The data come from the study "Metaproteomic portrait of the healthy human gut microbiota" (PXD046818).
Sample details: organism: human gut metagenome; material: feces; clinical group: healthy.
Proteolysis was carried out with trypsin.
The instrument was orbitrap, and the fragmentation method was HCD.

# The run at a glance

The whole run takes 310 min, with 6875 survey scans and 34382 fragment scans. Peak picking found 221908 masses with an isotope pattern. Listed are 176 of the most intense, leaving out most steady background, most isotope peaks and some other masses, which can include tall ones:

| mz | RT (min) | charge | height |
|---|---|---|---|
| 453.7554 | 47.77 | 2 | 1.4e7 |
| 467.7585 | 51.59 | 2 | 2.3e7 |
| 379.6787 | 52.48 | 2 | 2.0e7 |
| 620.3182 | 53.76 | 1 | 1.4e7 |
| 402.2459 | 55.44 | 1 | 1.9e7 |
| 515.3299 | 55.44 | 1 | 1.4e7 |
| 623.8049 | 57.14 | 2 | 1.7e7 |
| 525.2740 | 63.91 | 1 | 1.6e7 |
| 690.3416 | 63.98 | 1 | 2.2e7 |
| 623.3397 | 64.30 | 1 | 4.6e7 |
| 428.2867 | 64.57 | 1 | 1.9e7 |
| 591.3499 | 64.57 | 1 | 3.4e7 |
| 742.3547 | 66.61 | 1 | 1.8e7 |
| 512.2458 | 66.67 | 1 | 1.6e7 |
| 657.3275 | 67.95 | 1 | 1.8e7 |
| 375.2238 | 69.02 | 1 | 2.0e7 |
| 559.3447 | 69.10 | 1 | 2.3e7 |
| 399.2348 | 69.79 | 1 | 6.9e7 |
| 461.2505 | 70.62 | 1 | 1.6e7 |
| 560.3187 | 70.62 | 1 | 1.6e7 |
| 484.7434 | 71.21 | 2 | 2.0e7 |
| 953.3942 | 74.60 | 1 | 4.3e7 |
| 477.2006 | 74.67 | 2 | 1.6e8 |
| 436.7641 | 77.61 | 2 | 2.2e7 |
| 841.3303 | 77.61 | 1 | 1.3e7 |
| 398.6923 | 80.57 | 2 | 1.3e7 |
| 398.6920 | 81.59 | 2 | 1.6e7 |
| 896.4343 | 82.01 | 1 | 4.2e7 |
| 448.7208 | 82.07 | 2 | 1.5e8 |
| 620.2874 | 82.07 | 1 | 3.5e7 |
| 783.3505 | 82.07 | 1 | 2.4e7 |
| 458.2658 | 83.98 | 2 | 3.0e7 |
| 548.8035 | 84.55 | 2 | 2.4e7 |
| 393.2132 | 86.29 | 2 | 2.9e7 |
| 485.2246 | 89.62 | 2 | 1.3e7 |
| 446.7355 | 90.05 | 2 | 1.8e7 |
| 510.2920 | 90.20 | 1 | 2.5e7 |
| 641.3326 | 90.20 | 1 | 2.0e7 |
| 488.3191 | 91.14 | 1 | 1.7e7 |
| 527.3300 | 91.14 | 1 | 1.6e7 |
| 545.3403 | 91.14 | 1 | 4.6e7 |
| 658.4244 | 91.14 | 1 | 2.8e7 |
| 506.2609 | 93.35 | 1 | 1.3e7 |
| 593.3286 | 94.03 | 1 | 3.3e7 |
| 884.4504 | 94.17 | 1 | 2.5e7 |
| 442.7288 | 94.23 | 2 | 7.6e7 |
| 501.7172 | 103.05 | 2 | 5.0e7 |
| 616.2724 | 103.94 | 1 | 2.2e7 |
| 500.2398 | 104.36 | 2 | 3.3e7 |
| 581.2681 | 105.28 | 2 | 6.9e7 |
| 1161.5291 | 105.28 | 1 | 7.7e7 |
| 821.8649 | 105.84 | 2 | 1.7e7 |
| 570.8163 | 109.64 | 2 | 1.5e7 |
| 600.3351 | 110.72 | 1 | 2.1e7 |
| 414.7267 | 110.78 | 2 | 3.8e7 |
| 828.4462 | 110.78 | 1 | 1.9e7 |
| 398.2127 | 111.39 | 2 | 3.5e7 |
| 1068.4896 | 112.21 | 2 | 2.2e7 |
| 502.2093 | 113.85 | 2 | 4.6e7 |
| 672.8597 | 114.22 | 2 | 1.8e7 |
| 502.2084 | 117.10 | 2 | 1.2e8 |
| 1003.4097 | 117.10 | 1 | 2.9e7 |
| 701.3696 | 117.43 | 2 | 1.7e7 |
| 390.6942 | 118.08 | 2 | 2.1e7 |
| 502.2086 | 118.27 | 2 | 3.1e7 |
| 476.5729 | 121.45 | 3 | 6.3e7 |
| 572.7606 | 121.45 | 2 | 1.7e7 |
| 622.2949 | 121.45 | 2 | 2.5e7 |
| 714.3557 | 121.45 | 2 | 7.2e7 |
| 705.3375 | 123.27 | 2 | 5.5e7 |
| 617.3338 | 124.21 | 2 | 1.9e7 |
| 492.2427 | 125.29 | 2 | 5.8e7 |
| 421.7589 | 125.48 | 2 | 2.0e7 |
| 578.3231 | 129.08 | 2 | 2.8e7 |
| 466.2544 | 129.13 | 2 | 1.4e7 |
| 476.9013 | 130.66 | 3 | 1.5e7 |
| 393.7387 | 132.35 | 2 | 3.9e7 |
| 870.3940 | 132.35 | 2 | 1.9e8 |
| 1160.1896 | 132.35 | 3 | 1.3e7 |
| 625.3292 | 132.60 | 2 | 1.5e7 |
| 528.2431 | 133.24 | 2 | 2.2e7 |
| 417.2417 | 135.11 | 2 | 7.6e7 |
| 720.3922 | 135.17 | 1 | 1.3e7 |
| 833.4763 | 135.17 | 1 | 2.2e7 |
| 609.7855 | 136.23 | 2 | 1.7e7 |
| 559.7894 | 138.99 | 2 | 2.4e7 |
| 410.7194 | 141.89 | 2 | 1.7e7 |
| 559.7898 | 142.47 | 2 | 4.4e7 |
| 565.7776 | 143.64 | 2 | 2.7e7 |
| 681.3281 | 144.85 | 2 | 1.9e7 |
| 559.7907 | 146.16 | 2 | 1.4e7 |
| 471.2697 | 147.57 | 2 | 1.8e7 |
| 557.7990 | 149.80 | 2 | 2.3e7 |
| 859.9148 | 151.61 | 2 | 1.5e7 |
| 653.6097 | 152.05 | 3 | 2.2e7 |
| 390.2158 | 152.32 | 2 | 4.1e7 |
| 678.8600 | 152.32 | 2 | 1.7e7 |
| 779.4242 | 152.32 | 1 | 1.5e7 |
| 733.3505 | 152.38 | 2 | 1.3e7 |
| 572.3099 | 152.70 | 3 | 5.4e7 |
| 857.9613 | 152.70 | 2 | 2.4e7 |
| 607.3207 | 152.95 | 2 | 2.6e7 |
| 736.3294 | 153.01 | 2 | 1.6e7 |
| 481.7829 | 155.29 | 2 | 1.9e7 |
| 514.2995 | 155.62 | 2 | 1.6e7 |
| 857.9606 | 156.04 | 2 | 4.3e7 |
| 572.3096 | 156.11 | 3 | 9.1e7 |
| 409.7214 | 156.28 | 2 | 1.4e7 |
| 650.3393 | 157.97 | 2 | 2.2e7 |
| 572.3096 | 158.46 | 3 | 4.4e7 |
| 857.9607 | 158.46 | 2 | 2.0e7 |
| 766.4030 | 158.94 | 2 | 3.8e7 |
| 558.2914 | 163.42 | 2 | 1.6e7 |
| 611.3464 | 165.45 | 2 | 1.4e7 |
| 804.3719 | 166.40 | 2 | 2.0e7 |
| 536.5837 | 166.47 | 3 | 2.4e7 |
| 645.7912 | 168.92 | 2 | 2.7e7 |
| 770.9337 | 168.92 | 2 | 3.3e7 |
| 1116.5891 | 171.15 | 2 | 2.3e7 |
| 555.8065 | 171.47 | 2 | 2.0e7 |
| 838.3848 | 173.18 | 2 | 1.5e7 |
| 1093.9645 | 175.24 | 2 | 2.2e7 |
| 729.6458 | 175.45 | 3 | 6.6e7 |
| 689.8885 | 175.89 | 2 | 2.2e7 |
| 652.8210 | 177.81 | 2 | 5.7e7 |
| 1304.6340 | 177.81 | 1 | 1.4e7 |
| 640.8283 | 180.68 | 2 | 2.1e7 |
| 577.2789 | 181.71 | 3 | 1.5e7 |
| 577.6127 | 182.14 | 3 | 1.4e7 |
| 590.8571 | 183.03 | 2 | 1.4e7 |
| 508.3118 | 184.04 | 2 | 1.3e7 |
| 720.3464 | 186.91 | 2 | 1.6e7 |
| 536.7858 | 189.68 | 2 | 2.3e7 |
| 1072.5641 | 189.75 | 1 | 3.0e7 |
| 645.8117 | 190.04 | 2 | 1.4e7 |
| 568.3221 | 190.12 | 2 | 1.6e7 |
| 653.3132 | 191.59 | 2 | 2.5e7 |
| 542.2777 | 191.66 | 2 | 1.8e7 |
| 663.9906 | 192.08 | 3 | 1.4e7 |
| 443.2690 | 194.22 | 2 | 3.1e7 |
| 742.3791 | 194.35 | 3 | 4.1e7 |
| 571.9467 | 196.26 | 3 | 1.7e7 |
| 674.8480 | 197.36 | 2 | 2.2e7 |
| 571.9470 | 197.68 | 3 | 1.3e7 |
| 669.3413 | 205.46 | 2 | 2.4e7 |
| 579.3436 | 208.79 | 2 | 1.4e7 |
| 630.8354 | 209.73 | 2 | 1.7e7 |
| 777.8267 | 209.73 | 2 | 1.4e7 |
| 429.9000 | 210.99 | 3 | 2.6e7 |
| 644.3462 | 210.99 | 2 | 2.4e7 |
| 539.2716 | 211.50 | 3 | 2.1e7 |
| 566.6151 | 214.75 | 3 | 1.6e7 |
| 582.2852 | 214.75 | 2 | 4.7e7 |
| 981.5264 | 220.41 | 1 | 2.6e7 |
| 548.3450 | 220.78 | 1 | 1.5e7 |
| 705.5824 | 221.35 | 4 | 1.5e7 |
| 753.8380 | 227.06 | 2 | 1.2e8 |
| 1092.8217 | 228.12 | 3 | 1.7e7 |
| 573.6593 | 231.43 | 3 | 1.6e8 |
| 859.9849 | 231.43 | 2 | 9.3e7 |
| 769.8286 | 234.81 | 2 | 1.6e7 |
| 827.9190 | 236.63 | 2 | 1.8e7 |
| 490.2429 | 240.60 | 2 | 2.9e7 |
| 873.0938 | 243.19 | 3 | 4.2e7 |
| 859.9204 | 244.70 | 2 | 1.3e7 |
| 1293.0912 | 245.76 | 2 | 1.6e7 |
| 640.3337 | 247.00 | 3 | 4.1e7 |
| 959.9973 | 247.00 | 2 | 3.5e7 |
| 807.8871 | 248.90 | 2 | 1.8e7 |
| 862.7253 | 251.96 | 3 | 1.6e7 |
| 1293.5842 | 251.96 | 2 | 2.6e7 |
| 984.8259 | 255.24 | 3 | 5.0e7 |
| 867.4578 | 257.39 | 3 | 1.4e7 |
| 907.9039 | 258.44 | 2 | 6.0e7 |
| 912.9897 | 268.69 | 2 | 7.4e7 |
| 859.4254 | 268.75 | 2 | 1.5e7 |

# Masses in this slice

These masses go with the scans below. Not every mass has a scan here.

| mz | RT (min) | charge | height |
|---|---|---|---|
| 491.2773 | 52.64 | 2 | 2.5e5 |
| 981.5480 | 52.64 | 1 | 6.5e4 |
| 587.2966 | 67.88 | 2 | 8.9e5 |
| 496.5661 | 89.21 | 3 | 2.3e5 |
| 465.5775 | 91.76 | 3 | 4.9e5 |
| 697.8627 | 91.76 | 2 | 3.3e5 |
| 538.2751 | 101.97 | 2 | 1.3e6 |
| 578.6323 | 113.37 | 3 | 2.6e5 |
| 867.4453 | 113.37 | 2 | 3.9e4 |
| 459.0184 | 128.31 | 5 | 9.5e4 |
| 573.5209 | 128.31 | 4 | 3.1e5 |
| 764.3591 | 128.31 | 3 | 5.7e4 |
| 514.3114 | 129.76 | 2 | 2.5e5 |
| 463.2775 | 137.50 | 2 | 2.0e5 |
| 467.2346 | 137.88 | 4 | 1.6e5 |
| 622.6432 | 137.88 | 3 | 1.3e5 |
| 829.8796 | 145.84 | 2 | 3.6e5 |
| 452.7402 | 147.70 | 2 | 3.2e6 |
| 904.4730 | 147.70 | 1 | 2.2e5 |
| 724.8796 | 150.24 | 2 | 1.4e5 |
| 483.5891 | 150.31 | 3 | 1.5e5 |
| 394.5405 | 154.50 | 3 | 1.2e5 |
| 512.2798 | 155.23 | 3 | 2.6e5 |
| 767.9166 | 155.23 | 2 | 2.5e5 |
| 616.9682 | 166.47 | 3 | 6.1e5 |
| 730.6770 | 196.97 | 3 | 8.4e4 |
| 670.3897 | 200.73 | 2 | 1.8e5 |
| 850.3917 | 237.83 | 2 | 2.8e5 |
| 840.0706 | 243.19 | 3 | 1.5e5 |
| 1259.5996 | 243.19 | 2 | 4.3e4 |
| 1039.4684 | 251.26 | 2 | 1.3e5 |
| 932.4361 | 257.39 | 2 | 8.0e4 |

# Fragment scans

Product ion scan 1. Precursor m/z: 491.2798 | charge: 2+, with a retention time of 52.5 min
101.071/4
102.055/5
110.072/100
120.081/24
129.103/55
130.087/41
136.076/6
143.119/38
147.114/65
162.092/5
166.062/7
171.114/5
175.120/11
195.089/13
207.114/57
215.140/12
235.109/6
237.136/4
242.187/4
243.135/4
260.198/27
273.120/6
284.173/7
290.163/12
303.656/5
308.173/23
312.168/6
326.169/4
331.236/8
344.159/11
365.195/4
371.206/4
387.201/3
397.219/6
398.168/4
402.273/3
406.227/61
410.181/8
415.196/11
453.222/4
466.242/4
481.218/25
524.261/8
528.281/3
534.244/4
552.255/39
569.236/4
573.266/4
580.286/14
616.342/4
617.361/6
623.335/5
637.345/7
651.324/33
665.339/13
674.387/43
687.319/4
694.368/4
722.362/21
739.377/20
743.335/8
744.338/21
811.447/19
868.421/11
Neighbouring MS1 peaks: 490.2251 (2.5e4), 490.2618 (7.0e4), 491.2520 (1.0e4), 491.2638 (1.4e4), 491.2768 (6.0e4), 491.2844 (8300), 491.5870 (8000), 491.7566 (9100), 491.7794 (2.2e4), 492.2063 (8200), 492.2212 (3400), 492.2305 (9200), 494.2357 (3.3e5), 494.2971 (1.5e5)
Ranked matches:
#1 AVHGTNAALK [secure, 99%]
Peak identities: 110.072: immonium H, 129.103: y1-H2O, 130.087: y1-NH3, 143.119: a2, 147.114: y1, 171.114: b2, 195.089: internal HG, 237.136: internal VH, 242.187: y2-H2O, 260.198: y2, 273.120: internal GTN, 290.163: b3-H2O, 308.173: b3, 326.169: b7^2, 331.236: y3, 344.159: internal GTNA, 365.195: b4, 397.219: y8-H2O^2, 402.273: y4, 406.227: y8^2, 410.181: internal HGTN, 466.242: b5, 580.286: b6, 617.361: y6, 651.324: b7, 674.387: y7, 694.368: a8, 722.362: b8, 811.447: y8

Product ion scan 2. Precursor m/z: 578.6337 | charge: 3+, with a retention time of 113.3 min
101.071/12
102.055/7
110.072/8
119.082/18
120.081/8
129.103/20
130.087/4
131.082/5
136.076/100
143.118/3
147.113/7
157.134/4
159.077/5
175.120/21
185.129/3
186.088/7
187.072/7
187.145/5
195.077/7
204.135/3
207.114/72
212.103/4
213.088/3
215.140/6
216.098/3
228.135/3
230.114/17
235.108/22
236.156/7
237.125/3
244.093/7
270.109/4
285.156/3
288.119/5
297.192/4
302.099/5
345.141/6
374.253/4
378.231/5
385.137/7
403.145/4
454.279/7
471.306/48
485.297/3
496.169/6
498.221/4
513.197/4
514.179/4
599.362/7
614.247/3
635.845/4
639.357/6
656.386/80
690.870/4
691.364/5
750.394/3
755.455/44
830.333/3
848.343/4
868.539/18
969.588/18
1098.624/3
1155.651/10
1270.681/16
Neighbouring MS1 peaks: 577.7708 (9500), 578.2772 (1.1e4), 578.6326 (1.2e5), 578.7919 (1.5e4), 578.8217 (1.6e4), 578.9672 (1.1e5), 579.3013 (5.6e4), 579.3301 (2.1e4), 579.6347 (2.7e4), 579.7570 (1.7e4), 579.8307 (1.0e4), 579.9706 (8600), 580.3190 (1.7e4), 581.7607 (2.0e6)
Ranked matches:
#1 AYTQDGETLVGQPAKR [secure, 99%]
Peak identities: 101.071: immonium Q, 102.055: immonium E, 136.076: immonium Y, 159.077: internal GE-CO, 175.120: y1, 186.088: internal GQ, 187.072: internal GE, 187.145: internal TL-CO, 207.114: a2, 212.103: internal TQ-H2O, 215.140: internal TL, 216.098: internal QD-CO, 230.114: internal TQ, 235.108: b2, 236.156: y4^2, 244.093: internal QD, 270.109: internal GET-H2O, 285.156: internal VGQ, 288.119: internal GET, 297.192: internal PAK, 302.099: internal DGE, 345.141: internal TQD, 374.253: y3, 378.231: y7^2, 403.145: internal DGET, 454.279: y4-NH3, 471.306: y4, 485.297: y9^2, 599.362: y5, 635.845: y12^2, 639.357: y6-NH3, 656.386: y6, 690.870: y13-H2O^2, 691.364: y13-NH3^2, 750.394: y14^2, 755.455: y7, 848.343: b8-H2O, 868.539: y8, 969.588: y9, 1098.624: y10, 1155.651: y11, 1270.681: y12

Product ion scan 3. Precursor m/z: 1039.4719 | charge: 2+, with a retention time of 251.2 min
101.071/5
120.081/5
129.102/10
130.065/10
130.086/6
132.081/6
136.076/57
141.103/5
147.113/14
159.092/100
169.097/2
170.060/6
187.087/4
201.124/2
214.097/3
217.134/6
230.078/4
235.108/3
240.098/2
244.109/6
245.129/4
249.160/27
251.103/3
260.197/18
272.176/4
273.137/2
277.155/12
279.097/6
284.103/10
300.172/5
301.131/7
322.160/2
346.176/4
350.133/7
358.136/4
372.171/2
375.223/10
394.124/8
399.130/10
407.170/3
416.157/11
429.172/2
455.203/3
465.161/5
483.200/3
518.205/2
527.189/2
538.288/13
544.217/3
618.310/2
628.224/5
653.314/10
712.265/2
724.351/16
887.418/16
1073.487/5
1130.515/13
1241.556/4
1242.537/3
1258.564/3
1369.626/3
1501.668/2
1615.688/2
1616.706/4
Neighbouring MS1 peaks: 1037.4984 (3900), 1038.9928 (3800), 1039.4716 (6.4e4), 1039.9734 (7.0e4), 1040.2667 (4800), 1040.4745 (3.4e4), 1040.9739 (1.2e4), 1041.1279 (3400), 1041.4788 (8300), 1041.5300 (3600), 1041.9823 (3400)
Ranked matches:
#1 YLWNDQQGWYADYDLK [secure, 99%]
Peak identities: 101.071: immonium Q, 129.102: y1-H2O, 130.086: y1-NH3, 136.076: immonium Y, 147.113: y1, 159.092: immonium W, 230.078: internal ND, 235.108: internal YA, 244.109: internal GW, 249.160: a2, 251.103: internal DY-CO, 260.197: y2, 272.176: internal LW-CO, 273.137: internal WN-CO, 277.155: b2, 279.097: internal DY, 300.172: internal LW, 301.131: internal WN, 350.133: internal YAD, 358.136: internal NDQ, 375.223: y3, 394.124: internal DYD, 407.170: internal GWY, 416.157: internal WND, 429.172: internal DQQG, 465.161: internal ADYD, 538.288: y4, 544.217: internal WNDQ, 653.314: y5, 724.351: y6, 887.418: y7, 1073.487: y8, 1130.515: y9, 1241.556: y10-NH3, 1258.564: y10, 1501.668: y12

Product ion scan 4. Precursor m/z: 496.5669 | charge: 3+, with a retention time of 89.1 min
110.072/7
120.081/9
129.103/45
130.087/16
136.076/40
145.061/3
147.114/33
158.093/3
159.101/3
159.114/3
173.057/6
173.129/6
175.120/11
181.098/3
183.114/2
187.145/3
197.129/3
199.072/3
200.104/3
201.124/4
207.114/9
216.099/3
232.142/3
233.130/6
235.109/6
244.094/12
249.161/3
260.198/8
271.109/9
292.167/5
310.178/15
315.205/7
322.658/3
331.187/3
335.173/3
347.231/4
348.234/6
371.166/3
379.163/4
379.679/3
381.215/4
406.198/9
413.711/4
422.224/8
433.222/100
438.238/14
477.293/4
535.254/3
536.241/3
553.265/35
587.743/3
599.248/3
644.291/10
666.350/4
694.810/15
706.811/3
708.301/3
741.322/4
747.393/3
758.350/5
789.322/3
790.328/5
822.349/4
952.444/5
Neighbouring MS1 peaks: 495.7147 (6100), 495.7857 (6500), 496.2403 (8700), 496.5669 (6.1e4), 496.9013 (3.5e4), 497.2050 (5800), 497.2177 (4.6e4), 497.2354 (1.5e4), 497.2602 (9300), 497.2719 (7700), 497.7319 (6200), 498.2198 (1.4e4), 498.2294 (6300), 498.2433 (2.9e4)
Ranked matches:
#1 M(+15.99)PYKGDNIN(+0.98)GAYK [favoured, 65%]
#2 MP(+15.99)YKGDNIN(+0.98)GAYK [outside chance, 35%]
Peak identities for the leading candidate: 129.103: y1-H2O, 130.087: y1-NH3, 136.076: immonium Y, 147.114: y1, 181.098: b2-CH4SO, 244.094: internal N(+0.98)GA, 292.167: y2-H2O, 310.178: y2, 381.215: y3, 438.238: y4, 536.241: y5-NH3, 553.265: y5, 666.350: y6, 708.301: b6, 758.350: b7-CH4SO, 822.349: b7, 952.444: y9

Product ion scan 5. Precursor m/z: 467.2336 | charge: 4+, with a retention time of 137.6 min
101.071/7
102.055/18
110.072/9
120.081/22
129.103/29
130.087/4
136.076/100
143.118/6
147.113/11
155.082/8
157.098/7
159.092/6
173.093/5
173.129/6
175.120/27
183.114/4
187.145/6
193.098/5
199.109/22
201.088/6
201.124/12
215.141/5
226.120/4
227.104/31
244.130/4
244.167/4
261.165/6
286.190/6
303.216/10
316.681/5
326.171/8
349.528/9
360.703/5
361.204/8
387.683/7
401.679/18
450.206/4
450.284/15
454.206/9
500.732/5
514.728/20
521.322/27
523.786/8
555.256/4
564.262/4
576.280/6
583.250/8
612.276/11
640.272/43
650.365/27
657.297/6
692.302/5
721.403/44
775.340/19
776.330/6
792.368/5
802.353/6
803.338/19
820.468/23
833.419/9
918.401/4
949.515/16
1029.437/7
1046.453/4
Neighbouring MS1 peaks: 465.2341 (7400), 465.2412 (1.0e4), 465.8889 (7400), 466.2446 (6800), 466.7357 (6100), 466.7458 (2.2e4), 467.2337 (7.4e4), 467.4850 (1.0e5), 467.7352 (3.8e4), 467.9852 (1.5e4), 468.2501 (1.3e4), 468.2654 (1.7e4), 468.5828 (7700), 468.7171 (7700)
Ranked matches:
#1 QADREGYPEVAEAFKR [secure, 99%]
Peak identities: 101.071: a1, 102.055: immonium E, 120.081: immonium F, 136.076: immonium Y, 173.093: internal AE-CO, 175.120: y1, 199.109: internal PE-CO, 201.088: internal AE, 227.104: internal PE, 261.165: y4^2, 286.190: y2-NH3, 303.216: y2, 316.681: y5-H2O^2, 326.171: internal PEV, 349.528: y9^3, 361.204: y6^2, 401.679: b7-H2O^2, 450.206: b8-H2O^2, 450.284: y3, 454.206: b4-NH3, 514.728: b9-H2O^2, 521.322: y4, 523.786: y9^2, 564.262: b10-H2O^2, 583.250: b5-NH3, 640.272: b6-NH3, 650.365: y5, 657.297: b6, 721.403: y6, 802.353: b7-H2O, 803.338: b7-NH3, 820.468: y7, 949.515: y8, 1029.437: b9-NH3, 1046.453: b9

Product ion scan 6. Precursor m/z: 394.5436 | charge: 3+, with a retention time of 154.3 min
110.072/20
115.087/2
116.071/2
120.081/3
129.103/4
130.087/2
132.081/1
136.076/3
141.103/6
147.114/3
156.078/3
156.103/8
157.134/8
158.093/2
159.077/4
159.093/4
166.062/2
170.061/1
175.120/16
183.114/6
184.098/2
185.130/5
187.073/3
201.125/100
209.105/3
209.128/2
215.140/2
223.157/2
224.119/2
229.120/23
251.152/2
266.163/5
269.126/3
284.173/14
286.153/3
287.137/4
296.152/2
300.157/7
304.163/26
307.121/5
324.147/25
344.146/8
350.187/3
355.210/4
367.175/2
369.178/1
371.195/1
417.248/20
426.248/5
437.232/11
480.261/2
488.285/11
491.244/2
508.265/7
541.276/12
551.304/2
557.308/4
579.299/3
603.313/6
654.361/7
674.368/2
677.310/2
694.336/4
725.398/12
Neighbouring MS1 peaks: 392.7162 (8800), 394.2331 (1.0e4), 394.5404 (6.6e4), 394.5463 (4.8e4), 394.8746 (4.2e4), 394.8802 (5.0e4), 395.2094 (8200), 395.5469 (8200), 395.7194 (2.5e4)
Ranked matches:
#1 DIDLALDAAHK [secure, 99%]
Peak identities: 110.072: immonium H, 129.103: y1-H2O, 130.087: y1-NH3, 147.114: y1, 157.134: internal LA-CO, 159.077: internal DA-CO, 185.130: internal LA, 187.073: internal DA, 201.125: a2, 209.105: internal AH, 229.120: b2, 266.163: y2-H2O, 284.173: y2, 300.157: internal DLA, 344.146: b3, 355.210: y3, 371.195: internal ALDA, 426.248: y4, 541.276: y5, 654.361: y6, 725.398: y7

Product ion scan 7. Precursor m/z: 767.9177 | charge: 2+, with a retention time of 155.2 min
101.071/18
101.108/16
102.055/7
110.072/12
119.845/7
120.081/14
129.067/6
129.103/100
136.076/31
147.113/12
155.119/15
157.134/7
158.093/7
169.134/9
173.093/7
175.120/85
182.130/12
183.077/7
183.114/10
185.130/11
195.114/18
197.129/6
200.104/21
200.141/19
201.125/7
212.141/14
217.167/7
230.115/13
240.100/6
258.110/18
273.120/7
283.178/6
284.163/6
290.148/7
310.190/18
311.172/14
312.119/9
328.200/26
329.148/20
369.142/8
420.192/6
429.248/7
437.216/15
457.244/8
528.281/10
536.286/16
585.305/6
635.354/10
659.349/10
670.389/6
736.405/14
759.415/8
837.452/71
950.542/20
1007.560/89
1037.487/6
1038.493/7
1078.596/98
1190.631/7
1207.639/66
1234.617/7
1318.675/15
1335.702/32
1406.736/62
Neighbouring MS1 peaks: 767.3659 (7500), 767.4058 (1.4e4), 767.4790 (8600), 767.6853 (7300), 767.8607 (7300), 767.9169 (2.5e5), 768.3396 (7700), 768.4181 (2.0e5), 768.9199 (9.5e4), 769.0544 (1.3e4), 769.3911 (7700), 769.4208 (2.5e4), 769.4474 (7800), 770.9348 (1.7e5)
Ranked matches:
#1 KAQEAGITTVVFDR [secure, 99%]
Peak identities: 101.071: immonium Q, 101.108: a1, 102.055: immonium E, 120.081: immonium F, 129.067: internal AG, 158.093: y1-NH3, 175.120: y1, 182.130: b2-H2O, 183.114: b2-NH3, 200.104: internal AQ, 200.141: b2, 201.125: internal TV, 230.115: internal QE-CO, 240.100: internal QE-H2O, 258.110: internal QE, 273.120: y2-NH3, 290.148: y2, 310.190: b3-H2O, 311.172: b3-NH3, 328.200: b3, 329.148: internal AQE, 420.192: y3-NH3, 429.248: a4, 437.216: y3, 457.244: b4, 528.281: b5, 536.286: y4, 585.305: b6, 635.354: y5, 659.349: y12-H2O^2, 736.405: y6, 837.452: y7, 950.542: y8, 1007.560: y9, 1078.596: y10, 1207.639: y11, 1318.675: y12-NH3, 1335.702: y12, 1406.736: y13

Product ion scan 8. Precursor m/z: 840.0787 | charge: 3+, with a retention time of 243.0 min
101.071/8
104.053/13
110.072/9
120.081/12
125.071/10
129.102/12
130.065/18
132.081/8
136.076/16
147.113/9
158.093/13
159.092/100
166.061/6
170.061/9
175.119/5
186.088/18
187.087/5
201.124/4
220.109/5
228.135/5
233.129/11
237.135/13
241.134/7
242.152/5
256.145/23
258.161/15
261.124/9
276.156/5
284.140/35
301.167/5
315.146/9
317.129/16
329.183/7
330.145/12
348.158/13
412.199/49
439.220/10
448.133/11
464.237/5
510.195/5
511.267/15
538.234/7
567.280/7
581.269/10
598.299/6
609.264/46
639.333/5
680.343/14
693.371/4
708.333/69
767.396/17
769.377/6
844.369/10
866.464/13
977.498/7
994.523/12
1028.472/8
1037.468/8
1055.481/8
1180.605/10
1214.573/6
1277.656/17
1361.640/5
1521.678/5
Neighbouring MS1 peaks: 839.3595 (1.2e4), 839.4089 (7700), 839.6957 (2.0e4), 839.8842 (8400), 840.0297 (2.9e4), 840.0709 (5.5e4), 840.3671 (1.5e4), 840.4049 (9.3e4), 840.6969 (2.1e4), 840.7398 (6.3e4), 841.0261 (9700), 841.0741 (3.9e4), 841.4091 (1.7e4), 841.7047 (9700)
Ranked matches:
#1 VHGEDAVPYSWPWQVSLQYEK [secure, 99%]
Peak identities: 101.071: immonium Q, 110.072: immonium H, 129.102: y1-H2O, 136.076: immonium Y, 147.113: y1, 159.092: immonium W, 201.124: internal SL, 228.135: internal QV, 233.129: internal PY-CO, 237.135: b2, 242.152: internal LQ, 261.124: internal PY, 276.156: y2, 284.140: y4^2, 315.146: internal WQ, 329.183: internal SLQ, 330.145: internal PYS-H2O, 348.158: internal PYS, 412.199: internal PWQ, 439.220: y3, 511.267: internal PWQV, 567.280: y4, 581.269: a6, 598.299: internal PWQVS, 609.264: b6, 639.333: y10^2, 680.343: a7, 708.333: b7, 767.396: y6, 866.464: y7, 977.498: y8-NH3, 994.523: y8, 1037.468: b10-H2O, 1055.481: b10, 1180.605: y9, 1277.656: y10

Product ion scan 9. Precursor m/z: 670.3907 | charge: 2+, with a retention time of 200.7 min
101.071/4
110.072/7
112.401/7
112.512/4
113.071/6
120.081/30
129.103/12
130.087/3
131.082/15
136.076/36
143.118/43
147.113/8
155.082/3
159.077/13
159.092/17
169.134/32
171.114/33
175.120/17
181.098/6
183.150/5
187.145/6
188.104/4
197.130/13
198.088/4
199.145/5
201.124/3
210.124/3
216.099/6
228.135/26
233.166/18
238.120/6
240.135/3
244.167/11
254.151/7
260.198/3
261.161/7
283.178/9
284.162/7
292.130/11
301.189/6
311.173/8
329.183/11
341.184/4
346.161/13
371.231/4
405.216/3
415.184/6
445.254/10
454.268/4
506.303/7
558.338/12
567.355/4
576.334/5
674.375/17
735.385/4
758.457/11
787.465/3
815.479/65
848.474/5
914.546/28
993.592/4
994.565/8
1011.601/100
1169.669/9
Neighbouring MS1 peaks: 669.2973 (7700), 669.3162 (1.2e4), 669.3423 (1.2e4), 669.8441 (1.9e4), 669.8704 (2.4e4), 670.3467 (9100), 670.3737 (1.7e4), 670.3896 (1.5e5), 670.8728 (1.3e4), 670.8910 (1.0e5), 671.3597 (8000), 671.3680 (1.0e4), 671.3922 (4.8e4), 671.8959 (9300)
Ranked matches:
#1 GLGTPVGSLLVGNR [secure, 99%]
Peak identities: 131.082: internal GT-CO, 143.118: a2, 159.077: internal GT, 169.134: internal PV-CO, 171.114: b2, 175.120: y1, 197.130: internal PV, 201.124: internal SL, 210.124: b3-H2O, 228.135: b3, 254.151: internal PVG, 301.189: a4, 311.173: b4-H2O, 329.183: b4, 341.184: internal PVGS, 371.231: internal GSLL, 445.254: y4, 454.268: internal PVGSL, 506.303: y10^2, 558.338: y5, 567.355: internal PVGSLL, 576.334: y12-H2O^2, 758.457: y7, 815.479: y8, 914.546: y9, 993.592: y10-H2O, 994.565: y10-NH3, 1011.601: y10, 1169.669: y12

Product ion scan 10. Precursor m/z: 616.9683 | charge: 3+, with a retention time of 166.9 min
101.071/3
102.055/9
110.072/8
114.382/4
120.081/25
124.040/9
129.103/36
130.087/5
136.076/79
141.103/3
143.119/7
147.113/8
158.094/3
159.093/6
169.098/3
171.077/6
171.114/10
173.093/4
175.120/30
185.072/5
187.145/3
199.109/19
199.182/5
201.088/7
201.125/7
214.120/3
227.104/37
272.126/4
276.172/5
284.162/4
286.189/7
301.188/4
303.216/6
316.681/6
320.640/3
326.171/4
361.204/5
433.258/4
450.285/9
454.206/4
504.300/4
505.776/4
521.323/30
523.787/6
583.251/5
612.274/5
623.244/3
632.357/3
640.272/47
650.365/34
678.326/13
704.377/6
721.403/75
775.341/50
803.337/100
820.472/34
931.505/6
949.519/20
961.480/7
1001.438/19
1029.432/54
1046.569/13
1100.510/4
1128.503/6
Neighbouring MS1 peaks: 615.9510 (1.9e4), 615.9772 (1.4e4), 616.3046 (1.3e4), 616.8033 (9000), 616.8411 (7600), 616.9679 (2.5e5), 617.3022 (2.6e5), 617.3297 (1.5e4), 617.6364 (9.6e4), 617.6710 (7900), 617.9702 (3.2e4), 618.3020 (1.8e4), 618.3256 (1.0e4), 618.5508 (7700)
Against scan 5, this peptide measures about 17.02 Da lighter. The peaks in common include that scan's y3, y4, y5, y6, y6^2, y7, y8 and y9^2. Shifted by that mass: that scan's b6 to 640.272, b9 to 1029.432.
Ranked matches:
#1 (-17.03)-QADREGYPEVAEAFKR [secure, 99%]
Peak identities: 101.071: immonium Q, 102.055: immonium E, 120.081: immonium F, 136.076: immonium Y, 143.119: internal VA-CO, 158.094: y1-NH3, 171.114: internal VA, 173.093: internal AE-CO, 175.120: y1, 199.109: internal PE-CO, 201.088: internal AE, 227.104: internal PE, 272.126: internal AEA, 276.172: internal FK, 286.189: y2-NH3, 303.216: y2, 316.681: y5-H2O^2, 320.640: b6^2, 326.171: internal PEV, 361.204: y6^2, 433.258: y3-NH3, 450.285: y3, 454.206: b4, 504.300: y4-NH3, 521.323: y4, 523.787: y9^2, 583.251: b5, 612.274: a6, 623.244: b6-NH3, 632.357: y5-H2O, 640.272: b6, 650.365: y5, 704.377: y6-NH3, 721.403: y6, 775.341: a7, 803.337: b7, 820.472: y7, 931.505: y8-H2O, 949.519: y8, 1001.438: a9, 1029.432: b9, 1046.569: y9, 1100.510: a10, 1128.503: b10

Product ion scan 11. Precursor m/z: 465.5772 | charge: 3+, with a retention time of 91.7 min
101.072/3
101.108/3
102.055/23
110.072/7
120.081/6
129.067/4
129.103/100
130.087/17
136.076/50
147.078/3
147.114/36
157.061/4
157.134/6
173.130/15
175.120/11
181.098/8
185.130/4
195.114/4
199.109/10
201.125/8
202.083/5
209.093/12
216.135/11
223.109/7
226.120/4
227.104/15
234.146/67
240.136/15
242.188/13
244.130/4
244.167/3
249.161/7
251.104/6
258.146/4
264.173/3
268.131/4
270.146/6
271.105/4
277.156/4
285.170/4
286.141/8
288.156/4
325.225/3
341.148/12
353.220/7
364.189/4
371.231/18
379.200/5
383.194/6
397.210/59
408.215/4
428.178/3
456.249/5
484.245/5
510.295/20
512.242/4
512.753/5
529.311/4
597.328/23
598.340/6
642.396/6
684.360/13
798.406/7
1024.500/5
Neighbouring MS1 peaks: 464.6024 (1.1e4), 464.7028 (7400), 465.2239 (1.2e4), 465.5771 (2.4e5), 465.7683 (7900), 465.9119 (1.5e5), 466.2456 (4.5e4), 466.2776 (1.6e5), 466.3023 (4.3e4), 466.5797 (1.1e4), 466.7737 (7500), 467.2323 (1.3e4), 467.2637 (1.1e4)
Ranked matches:
#1 LKEPENSSIYSK [secure, 99%]
Peak identities: 101.108: immonium K, 102.055: immonium E, 129.103: y1-H2O, 130.087: y1-NH3, 136.076: immonium Y, 147.114: y1, 173.130: internal SI-CO, 199.109: y3^2, 201.125: internal SI, 202.083: internal NS, 209.093: internal EP-H2O, 216.135: y2-H2O, 223.109: internal YS-CO, 227.104: internal EP, 234.146: y2, 240.136: internal KE-H2O, 242.188: b2, 249.161: internal IY-CO, 251.104: internal YS, 258.146: internal KE, 270.146: internal SSI-H2O, 277.156: internal IY, 288.156: internal SSI, 341.148: internal PEN, 353.220: b3-H2O, 364.189: internal SIY, 371.231: b3, 379.200: y3-H2O, 397.210: y3, 428.178: internal PENS, 484.245: internal KEPE, 510.295: y4, 512.753: y9^2, 597.328: b5, 684.360: y6, 798.406: b7, 1024.500: y9

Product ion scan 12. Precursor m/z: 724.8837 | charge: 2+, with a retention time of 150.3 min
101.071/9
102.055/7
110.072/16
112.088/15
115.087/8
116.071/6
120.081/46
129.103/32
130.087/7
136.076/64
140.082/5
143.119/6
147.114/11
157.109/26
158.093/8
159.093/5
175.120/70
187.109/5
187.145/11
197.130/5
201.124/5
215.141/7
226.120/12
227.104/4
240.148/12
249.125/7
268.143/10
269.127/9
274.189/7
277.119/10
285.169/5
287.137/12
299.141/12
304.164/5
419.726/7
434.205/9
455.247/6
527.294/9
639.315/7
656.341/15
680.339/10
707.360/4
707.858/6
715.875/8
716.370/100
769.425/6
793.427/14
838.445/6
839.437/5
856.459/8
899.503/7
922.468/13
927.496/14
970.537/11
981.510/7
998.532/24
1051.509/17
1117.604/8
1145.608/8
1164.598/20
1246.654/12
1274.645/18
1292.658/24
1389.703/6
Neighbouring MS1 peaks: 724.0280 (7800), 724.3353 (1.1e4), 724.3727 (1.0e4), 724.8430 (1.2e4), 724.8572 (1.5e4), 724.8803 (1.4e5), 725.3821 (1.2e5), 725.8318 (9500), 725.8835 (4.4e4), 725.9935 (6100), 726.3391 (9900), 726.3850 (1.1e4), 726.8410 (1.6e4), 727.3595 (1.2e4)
Ranked matches:
#1 RQIEEISAAFER [secure, 99%]
Peak identities: 101.071: immonium Q, 102.055: immonium E, 112.088: immonium R-NH3, 120.081: immonium F, 157.109: y1-H2O, 158.093: y1-NH3, 175.120: y1, 201.124: internal IS, 249.125: internal FE-CO, 268.143: b2-NH3, 277.119: internal FE, 285.169: b2, 287.137: y2-NH3, 304.164: y2, 419.726: b7-H2O^2, 434.205: y3-NH3, 455.247: b8-H2O^2, 527.294: b4, 639.315: b5-NH3, 656.341: b5, 680.339: y6, 715.875: prec-H2O^2, 716.370: prec-NH3^2, 769.425: b6, 793.427: y7, 838.445: b7-H2O, 839.437: b7-NH3, 856.459: b7, 899.503: a8, 922.468: y8, 927.496: b8, 970.537: a9, 981.510: b9-NH3, 998.532: b9, 1051.509: y9, 1117.604: a10, 1145.608: b10, 1164.598: y10, 1246.654: a11, 1274.645: b11, 1292.658: y11

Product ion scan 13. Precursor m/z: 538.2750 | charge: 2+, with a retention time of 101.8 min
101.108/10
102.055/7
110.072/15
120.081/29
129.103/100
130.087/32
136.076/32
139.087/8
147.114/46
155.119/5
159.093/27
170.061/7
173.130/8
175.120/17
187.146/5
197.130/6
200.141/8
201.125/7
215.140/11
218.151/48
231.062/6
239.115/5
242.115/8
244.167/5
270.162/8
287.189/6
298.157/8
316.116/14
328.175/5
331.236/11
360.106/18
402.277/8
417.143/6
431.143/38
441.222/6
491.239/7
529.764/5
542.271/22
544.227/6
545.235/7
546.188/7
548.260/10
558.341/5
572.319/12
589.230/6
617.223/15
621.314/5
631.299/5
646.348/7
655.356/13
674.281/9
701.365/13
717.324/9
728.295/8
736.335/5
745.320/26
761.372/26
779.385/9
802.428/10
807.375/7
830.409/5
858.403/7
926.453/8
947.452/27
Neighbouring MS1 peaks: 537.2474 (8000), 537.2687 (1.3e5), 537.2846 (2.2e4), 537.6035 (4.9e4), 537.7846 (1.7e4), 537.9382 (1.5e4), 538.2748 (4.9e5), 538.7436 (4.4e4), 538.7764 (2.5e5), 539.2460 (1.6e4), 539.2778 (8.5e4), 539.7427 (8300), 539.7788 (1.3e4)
Ranked matches:
#1 KWDDEAIAK [secure, 99%]
Peak identities: 101.108: a1, 102.055: immonium E, 129.103: y1-H2O, 130.087: y1-NH3, 147.114: y1, 159.093: immonium W, 200.141: y2-H2O, 201.125: y2-NH3, 218.151: y2, 287.189: a2, 298.157: b2-NH3, 316.116: internal DEA, 331.236: y3, 360.106: internal DDE, 402.277: y4, 417.143: internal WDD, 431.143: internal DDEA, 529.764: prec-NH3^2, 545.235: b4, 546.188: internal WDDE, 646.348: y6, 674.281: b5, 717.324: a6, 728.295: b6-NH3, 745.320: b6, 761.372: y7, 830.409: a7, 858.403: b7, 947.452: y8
Likely interfering peptide: RGGGYGTSAFITHER [z=3] - 175.120: y1, 328.175: b4, 441.222: y3, 491.239: b5, 542.271: y4, 548.260: b6, 655.356: y5, 802.428: y6, 807.375: b9

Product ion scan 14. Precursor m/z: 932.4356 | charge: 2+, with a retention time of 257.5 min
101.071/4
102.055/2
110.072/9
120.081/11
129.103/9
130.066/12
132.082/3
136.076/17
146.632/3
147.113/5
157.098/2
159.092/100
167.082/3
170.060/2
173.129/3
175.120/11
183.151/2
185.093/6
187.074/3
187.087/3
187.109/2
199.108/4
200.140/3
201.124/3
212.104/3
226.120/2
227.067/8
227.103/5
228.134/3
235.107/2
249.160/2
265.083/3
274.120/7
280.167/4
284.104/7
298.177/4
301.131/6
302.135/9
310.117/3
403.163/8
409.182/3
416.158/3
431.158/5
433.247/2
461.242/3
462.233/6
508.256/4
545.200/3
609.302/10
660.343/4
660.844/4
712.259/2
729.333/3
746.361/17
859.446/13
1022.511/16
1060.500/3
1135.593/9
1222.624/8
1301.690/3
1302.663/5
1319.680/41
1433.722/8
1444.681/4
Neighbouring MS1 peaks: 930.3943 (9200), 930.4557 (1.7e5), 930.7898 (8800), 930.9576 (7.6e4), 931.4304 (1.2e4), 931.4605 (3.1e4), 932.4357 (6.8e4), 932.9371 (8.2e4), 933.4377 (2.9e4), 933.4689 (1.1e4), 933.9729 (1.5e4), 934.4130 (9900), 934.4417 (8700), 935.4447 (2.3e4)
Ranked matches:
#1 (+42.01)-SDWNPSLYLHFSAER [secure, 99%]
Peak identities: 102.055: a1, 110.072: immonium H, 120.081: immonium F, 136.076: immonium Y, 157.098: internal PS-CO, 159.092: immonium W, 167.082: internal PS-H2O, 173.129: internal SL-CO, 175.120: y1, 185.093: internal PS, 201.124: internal SL, 212.104: internal NP, 227.067: b2-H2O, 235.107: internal FS, 280.167: internal PSL-H2O, 298.177: internal PSL, 301.131: internal WN, 403.163: a3, 416.158: internal DWN, 431.158: b3, 461.242: internal PSLY, 462.233: y4, 545.200: b4, 609.302: y5, 660.343: y11^2, 660.844: y11^2 iso1, 712.259: b6-NH3, 729.333: y6-NH3, 746.361: y6, 859.446: y7, 1022.511: y8, 1135.593: y9, 1222.624: y10, 1302.663: y11-NH3, 1319.680: y11, 1433.722: y12

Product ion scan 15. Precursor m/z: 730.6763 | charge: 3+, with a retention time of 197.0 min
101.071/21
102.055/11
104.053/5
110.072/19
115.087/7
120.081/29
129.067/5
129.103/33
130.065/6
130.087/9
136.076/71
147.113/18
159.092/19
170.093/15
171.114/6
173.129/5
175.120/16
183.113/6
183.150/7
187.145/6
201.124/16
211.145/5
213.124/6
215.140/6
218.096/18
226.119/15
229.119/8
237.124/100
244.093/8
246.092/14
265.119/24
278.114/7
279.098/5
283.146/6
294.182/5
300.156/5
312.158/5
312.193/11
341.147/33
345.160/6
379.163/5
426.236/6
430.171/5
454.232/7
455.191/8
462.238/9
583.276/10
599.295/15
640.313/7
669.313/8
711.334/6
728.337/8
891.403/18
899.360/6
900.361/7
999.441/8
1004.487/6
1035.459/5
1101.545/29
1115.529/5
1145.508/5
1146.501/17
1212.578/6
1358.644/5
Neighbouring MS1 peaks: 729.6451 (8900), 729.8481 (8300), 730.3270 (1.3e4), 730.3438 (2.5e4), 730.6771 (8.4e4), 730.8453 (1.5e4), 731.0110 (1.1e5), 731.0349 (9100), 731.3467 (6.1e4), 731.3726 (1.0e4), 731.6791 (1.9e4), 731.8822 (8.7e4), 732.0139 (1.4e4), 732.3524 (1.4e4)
Ranked matches:
#1 TYNPQDIEQPLYEHWEK [secure, 99%]
Peak identities: 101.071: immonium Q, 102.055: immonium E, 110.072: immonium H, 129.103: y1-H2O, 130.087: y1-NH3, 136.076: immonium Y, 147.113: y1, 159.092: immonium W, 183.150: internal PL-CO, 201.124: internal DI-CO, 211.145: internal PL, 226.119: internal PQ, 229.119: internal DI, 237.124: a2, 244.093: internal QD, 265.119: b2, 278.114: internal YN, 300.156: y4^2, 341.147: internal PQD, 379.163: b3, 430.171: internal YEH, 454.232: internal PQDI, 455.191: internal NPQD, 462.238: y3, 583.276: internal PQDIE, 599.295: y4, 640.313: internal PLYEH, 711.334: internal PQDIEQ, 728.337: y5, 891.403: y6, 1004.487: y7, 1101.545: y8, 1212.578: y9-NH3, 1358.644: y10

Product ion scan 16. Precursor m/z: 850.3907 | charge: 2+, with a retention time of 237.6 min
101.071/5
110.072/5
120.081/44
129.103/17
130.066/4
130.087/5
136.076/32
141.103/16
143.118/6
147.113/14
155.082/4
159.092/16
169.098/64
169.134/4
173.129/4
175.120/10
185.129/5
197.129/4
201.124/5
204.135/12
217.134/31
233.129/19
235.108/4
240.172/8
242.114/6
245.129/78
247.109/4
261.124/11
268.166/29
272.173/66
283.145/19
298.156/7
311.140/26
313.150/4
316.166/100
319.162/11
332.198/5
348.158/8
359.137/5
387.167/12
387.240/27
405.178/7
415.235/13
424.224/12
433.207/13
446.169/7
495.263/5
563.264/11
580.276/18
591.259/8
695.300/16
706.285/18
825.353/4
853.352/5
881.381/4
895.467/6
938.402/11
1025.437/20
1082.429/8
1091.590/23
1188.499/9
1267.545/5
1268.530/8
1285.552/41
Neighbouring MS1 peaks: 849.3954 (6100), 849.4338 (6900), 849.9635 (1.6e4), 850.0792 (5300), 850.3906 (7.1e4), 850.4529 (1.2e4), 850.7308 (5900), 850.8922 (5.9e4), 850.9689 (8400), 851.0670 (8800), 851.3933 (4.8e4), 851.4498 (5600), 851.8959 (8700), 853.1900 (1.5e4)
Ranked matches:
#1 FPAVPYSGWDFNDGK [secure, 99%]
Peak identities: 120.081: immonium F, 129.103: y1-H2O, 130.087: y1-NH3, 136.076: immonium Y, 141.103: internal PA-CO, 147.113: y1, 159.092: immonium W, 169.098: internal PA, 169.134: internal VP-CO, 197.129: internal VP, 204.135: y2, 217.134: a2, 233.129: internal PY-CO, 245.129: b2, 261.124: internal PY, 268.166: internal PAV, 298.156: b3-H2O, 316.166: b3, 319.162: y3, 348.158: internal PYS, 359.137: internal GWD, 387.240: a4, 405.178: internal PYSG, 415.235: b4, 433.207: y4, 446.169: internal SGWD, 580.276: y5, 591.259: internal PYSGW, 695.300: y6, 706.285: internal PYSGWD, 881.381: y7, 938.402: y8, 1025.437: y9, 1188.499: y10, 1267.545: y11-H2O, 1268.530: y11-NH3, 1285.552: y11

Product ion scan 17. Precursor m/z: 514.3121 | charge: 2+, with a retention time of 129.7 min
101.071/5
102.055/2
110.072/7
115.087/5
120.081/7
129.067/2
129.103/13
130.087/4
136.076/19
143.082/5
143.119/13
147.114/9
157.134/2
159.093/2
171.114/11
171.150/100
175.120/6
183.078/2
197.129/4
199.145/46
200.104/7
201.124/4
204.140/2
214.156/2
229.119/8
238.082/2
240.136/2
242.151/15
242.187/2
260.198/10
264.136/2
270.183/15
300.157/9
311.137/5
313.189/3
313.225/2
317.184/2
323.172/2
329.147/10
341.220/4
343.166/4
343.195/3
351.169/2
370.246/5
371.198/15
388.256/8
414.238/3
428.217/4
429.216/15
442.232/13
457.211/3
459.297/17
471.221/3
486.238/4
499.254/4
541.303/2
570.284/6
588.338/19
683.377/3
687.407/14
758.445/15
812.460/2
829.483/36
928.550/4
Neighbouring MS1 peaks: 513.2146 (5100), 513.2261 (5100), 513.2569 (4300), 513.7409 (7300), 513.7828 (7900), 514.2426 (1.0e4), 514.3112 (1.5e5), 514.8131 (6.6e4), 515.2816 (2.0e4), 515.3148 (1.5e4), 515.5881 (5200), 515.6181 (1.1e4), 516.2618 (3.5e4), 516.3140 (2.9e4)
Ranked matches:
#1 VVAAVEAQLK [secure, 99%]
Peak identities: 101.071: immonium Q, 102.055: immonium E, 115.087: internal AA-CO, 129.103: y1-H2O, 130.087: y1-NH3, 143.082: internal AA, 143.119: internal VA-CO, 147.114: y1, 171.114: internal VA, 171.150: a2, 199.145: b2, 200.104: internal AQ, 201.124: internal VE-CO, 214.156: internal QL-CO, 229.119: internal VE, 242.151: internal QL, 242.187: a3, 260.198: y2, 270.183: b3, 300.157: internal AVE, 311.137: internal EAQ-H2O, 313.189: internal AQL, 313.225: a4, 329.147: internal EAQ, 341.220: b4, 370.246: y3-H2O, 388.256: y3, 428.217: internal VEAQ, 442.232: internal EAQL, 459.297: y4, 588.338: y5, 687.407: y6, 758.445: y7, 812.460: y8-NH3, 829.483: y8, 928.550: y9

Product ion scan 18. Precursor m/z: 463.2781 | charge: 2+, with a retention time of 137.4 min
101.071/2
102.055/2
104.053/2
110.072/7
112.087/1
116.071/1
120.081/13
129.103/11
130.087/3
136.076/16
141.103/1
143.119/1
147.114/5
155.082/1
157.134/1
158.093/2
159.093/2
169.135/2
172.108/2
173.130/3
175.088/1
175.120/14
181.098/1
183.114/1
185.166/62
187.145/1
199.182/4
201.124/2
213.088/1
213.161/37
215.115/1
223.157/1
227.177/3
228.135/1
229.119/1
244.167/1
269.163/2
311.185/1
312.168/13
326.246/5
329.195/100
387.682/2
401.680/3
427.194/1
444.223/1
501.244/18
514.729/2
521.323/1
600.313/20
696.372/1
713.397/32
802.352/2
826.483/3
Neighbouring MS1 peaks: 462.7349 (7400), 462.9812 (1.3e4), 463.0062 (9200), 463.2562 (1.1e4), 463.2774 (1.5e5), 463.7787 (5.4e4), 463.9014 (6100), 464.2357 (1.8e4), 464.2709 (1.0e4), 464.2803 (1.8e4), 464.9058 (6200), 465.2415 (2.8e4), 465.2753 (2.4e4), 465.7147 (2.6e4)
Ranked matches:
#1 VILVGDPGR [secure, 99%]
Peak identities: 112.087: immonium R-NH3, 155.082: internal PG, 158.093: y1-NH3, 175.120: y1, 185.166: a2, 199.182: internal IL-CO, 213.088: internal DP, 213.161: b2, 215.115: y2-NH3, 227.177: internal IL, 311.185: y3-H2O, 312.168: y3-NH3, 326.246: b3, 329.195: y3, 427.194: y4-NH3, 444.223: y4, 501.244: y5, 600.313: y6, 696.372: y7-NH3, 713.397: y7, 826.483: y8

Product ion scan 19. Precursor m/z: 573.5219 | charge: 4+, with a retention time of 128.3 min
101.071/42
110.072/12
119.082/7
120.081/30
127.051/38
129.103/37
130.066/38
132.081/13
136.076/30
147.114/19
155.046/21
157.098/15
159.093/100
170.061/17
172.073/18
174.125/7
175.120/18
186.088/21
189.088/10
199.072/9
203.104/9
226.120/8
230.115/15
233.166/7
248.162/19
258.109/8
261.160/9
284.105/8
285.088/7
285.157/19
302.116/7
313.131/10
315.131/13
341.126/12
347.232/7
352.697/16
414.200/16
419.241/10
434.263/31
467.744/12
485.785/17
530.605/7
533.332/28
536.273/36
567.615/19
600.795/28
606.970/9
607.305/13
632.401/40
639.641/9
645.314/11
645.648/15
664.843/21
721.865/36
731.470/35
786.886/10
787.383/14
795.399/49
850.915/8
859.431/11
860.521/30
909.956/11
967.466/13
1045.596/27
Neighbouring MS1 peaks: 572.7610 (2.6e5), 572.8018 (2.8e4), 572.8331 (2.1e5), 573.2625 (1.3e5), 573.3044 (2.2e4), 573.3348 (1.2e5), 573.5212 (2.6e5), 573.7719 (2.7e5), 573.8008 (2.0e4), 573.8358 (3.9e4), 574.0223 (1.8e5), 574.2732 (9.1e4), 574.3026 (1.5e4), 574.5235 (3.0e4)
Ranked matches:
#1 GNWDTQFNKEHTEERPFR [secure, 99%]
Peak identities: 101.071: immonium Q, 110.072: immonium H, 120.081: immonium F, 155.046: b2-NH3, 159.093: immonium W, 172.073: b2, 175.120: y1, 230.115: internal TQ, 302.116: internal WD, 341.126: b3-NH3, 352.697: y5^2, 419.241: y3, 467.744: y7^2, 530.605: y12^3, 536.273: y8^2, 600.795: y9^2, 606.970: y14^3, 607.305: y14^3 iso1, 645.314: y15^3, 645.648: y15^3 iso1, 664.843: y10^2, 721.865: y11^2, 786.886: y12-NH3^2, 787.383: y12-NH3^2 iso1, 795.399: y12^2, 850.915: y13-NH3^2, 859.431: y13^2, 909.956: y14^2, 967.466: y15^2

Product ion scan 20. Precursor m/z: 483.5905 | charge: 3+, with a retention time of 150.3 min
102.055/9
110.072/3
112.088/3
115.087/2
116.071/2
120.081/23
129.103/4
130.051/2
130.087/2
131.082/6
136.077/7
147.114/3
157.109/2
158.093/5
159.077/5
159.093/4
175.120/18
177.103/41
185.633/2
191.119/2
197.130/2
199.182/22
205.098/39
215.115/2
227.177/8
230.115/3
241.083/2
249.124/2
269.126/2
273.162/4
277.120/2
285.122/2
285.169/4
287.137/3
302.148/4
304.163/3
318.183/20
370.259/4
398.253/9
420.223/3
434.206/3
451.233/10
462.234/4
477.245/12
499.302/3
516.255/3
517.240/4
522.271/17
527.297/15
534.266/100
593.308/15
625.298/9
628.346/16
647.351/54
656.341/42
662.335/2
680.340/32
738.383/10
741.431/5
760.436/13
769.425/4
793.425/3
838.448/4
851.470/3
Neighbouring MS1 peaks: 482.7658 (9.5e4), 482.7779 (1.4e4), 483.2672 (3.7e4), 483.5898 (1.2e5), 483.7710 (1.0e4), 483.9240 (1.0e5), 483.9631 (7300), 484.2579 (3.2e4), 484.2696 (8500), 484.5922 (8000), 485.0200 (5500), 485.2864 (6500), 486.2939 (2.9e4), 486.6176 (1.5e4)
The same neutral mass as scan 12, at another charge and at about the same time. The peaks in common include that scan's b2, b4, b5, b6, y1, y2, y6 and y7.
Ranked matches:
#1 RQIEEISAAFER [secure, 99%]
Peak identities: 102.055: immonium E, 112.088: immonium R-NH3, 120.081: immonium F, 157.109: y1-H2O, 158.093: y1-NH3, 175.120: y1, 191.119: b3-NH3^2, 230.115: internal SAA, 285.169: b2, 287.137: y2-NH3, 304.163: y2, 370.259: a3, 398.253: b3, 420.223: b7-NH3^2, 434.206: y3-NH3, 451.233: y3, 499.302: a4, 522.271: y4, 527.297: b4, 593.308: y5, 628.346: a5, 656.341: b5, 662.335: y6-H2O, 680.340: y6, 741.431: a6, 769.425: b6, 793.425: y7, 838.448: b7-H2O
Likely interfering peptide: GFLIGGTSGR [z=2] - 205.098: b2, 318.183: b3, 477.245: y5, 534.266: y6, 647.351: y7, 760.436: y8

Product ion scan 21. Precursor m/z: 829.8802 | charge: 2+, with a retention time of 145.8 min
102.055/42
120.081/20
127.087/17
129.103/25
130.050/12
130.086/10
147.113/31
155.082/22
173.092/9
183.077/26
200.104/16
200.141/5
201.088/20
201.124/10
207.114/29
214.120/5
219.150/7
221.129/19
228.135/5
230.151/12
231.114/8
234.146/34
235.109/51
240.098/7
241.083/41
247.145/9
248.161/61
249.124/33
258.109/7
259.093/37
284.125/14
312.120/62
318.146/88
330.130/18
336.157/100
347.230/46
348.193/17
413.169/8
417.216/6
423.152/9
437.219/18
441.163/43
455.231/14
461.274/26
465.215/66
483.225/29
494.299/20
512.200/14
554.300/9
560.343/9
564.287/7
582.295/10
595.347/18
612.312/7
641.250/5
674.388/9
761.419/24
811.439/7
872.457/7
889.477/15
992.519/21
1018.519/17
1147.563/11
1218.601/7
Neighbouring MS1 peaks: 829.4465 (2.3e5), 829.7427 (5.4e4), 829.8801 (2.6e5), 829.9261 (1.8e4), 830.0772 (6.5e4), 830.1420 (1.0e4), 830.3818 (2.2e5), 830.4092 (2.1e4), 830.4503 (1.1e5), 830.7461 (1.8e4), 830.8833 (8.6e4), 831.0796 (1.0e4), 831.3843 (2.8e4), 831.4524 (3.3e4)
Ranked matches:
#1 (-17.03)-QAEEAEEQSNVNLSK [secure, 99%]
Peak identities: 102.055: immonium E, 129.103: y1-H2O, 130.086: y1-NH3, 147.113: y1, 155.082: a2, 183.077: b2, 234.146: y2, 284.125: a3, 312.120: b3, 330.130: internal AEE, 347.230: y3, 413.169: a4, 423.152: b4-H2O, 441.163: b4, 461.274: y4, 512.200: b5, 560.343: y5, 641.250: b6, 674.388: y6, 761.419: y7, 872.457: y8-NH3, 889.477: y8, 1018.519: y9, 1147.563: y10, 1218.601: y11

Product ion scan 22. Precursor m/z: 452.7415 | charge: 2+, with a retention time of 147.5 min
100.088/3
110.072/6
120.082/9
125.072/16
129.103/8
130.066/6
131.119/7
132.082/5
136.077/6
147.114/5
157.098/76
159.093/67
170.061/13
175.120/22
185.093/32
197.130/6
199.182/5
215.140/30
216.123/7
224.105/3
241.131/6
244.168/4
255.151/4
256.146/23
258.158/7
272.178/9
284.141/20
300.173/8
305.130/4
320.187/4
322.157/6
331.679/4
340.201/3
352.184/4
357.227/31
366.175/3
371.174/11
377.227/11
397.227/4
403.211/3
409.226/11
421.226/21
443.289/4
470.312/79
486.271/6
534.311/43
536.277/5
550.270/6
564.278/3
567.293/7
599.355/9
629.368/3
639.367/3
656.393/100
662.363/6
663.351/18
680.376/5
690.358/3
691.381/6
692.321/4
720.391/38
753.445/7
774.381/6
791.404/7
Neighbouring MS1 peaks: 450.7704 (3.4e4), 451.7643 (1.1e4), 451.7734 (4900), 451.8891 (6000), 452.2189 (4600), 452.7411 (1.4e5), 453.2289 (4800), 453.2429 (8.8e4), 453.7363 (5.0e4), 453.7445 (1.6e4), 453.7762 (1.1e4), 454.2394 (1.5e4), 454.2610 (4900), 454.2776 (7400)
Ranked matches:
#1 SPWLVM(+15.99)R [secure, 99%]
Peak identities: 157.098: a2, 159.093: immonium W, 175.120: y1, 185.093: b2, 258.158: y2-CH4SO, 305.130: y2-NH3, 322.157: y2, 352.184: y5-NH3^2, 357.227: y3-CH4SO, 371.174: b3, 377.227: y6-CH4SO^2, 397.227: internal PWL, 409.226: y6^2, 421.226: y3, 470.312: y4-CH4SO, 534.311: y4, 656.393: y5-CH4SO, 720.391: y5, 753.445: y6-CH4SO

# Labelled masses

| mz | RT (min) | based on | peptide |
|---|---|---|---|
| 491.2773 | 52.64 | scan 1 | AVHGTNAALK |
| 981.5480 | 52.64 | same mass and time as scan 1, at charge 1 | AVHGTNAALK |
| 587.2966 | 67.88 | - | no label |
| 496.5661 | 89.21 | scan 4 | M(+15.99)PYKGDNIN(+0.98)GAYK (site uncertain) |
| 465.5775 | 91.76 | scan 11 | LKEPENSSIYSK |
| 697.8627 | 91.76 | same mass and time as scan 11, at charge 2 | LKEPENSSIYSK |
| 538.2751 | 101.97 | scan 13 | KWDDEAIAK |
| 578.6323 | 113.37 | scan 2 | AYTQDGETLVGQPAKR |
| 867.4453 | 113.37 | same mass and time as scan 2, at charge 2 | AYTQDGETLVGQPAKR |
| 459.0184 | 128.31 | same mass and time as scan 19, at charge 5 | GNWDTQFNKEHTEERPFR |
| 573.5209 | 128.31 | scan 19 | GNWDTQFNKEHTEERPFR |
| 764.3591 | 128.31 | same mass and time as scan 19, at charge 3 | GNWDTQFNKEHTEERPFR |
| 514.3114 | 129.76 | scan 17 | VVAAVEAQLK |
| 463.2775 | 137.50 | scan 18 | VILVGDPGR |
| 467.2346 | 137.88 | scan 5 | QADREGYPEVAEAFKR |
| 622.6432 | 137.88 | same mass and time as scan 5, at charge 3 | QADREGYPEVAEAFKR |
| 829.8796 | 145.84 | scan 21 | (-17.03)-QAEEAEEQSNVNLSK |
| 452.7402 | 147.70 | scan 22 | SPWLVM(+15.99)R |
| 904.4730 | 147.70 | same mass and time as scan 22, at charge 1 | SPWLVM(+15.99)R |
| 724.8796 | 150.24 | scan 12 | RQIEEISAAFER |
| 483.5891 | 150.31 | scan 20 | RQIEEISAAFER |
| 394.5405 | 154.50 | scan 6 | DIDLALDAAHK |
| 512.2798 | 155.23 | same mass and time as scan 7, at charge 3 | KAQEAGITTVVFDR |
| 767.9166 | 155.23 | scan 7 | KAQEAGITTVVFDR |
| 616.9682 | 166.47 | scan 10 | (-17.03)-QADREGYPEVAEAFKR |
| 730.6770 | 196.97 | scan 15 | TYNPQDIEQPLYEHWEK |
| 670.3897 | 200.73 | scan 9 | GLGTPVGSLLVGNR |
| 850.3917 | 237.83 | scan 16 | FPAVPYSGWDFNDGK |
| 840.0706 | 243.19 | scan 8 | VHGEDAVPYSWPWQVSLQYEK |
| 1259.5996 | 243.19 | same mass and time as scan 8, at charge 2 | VHGEDAVPYSWPWQVSLQYEK |
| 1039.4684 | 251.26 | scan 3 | YLWNDQQGWYADYDLK |
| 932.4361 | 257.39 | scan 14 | (+42.01)-SDWNPSLYLHFSAER |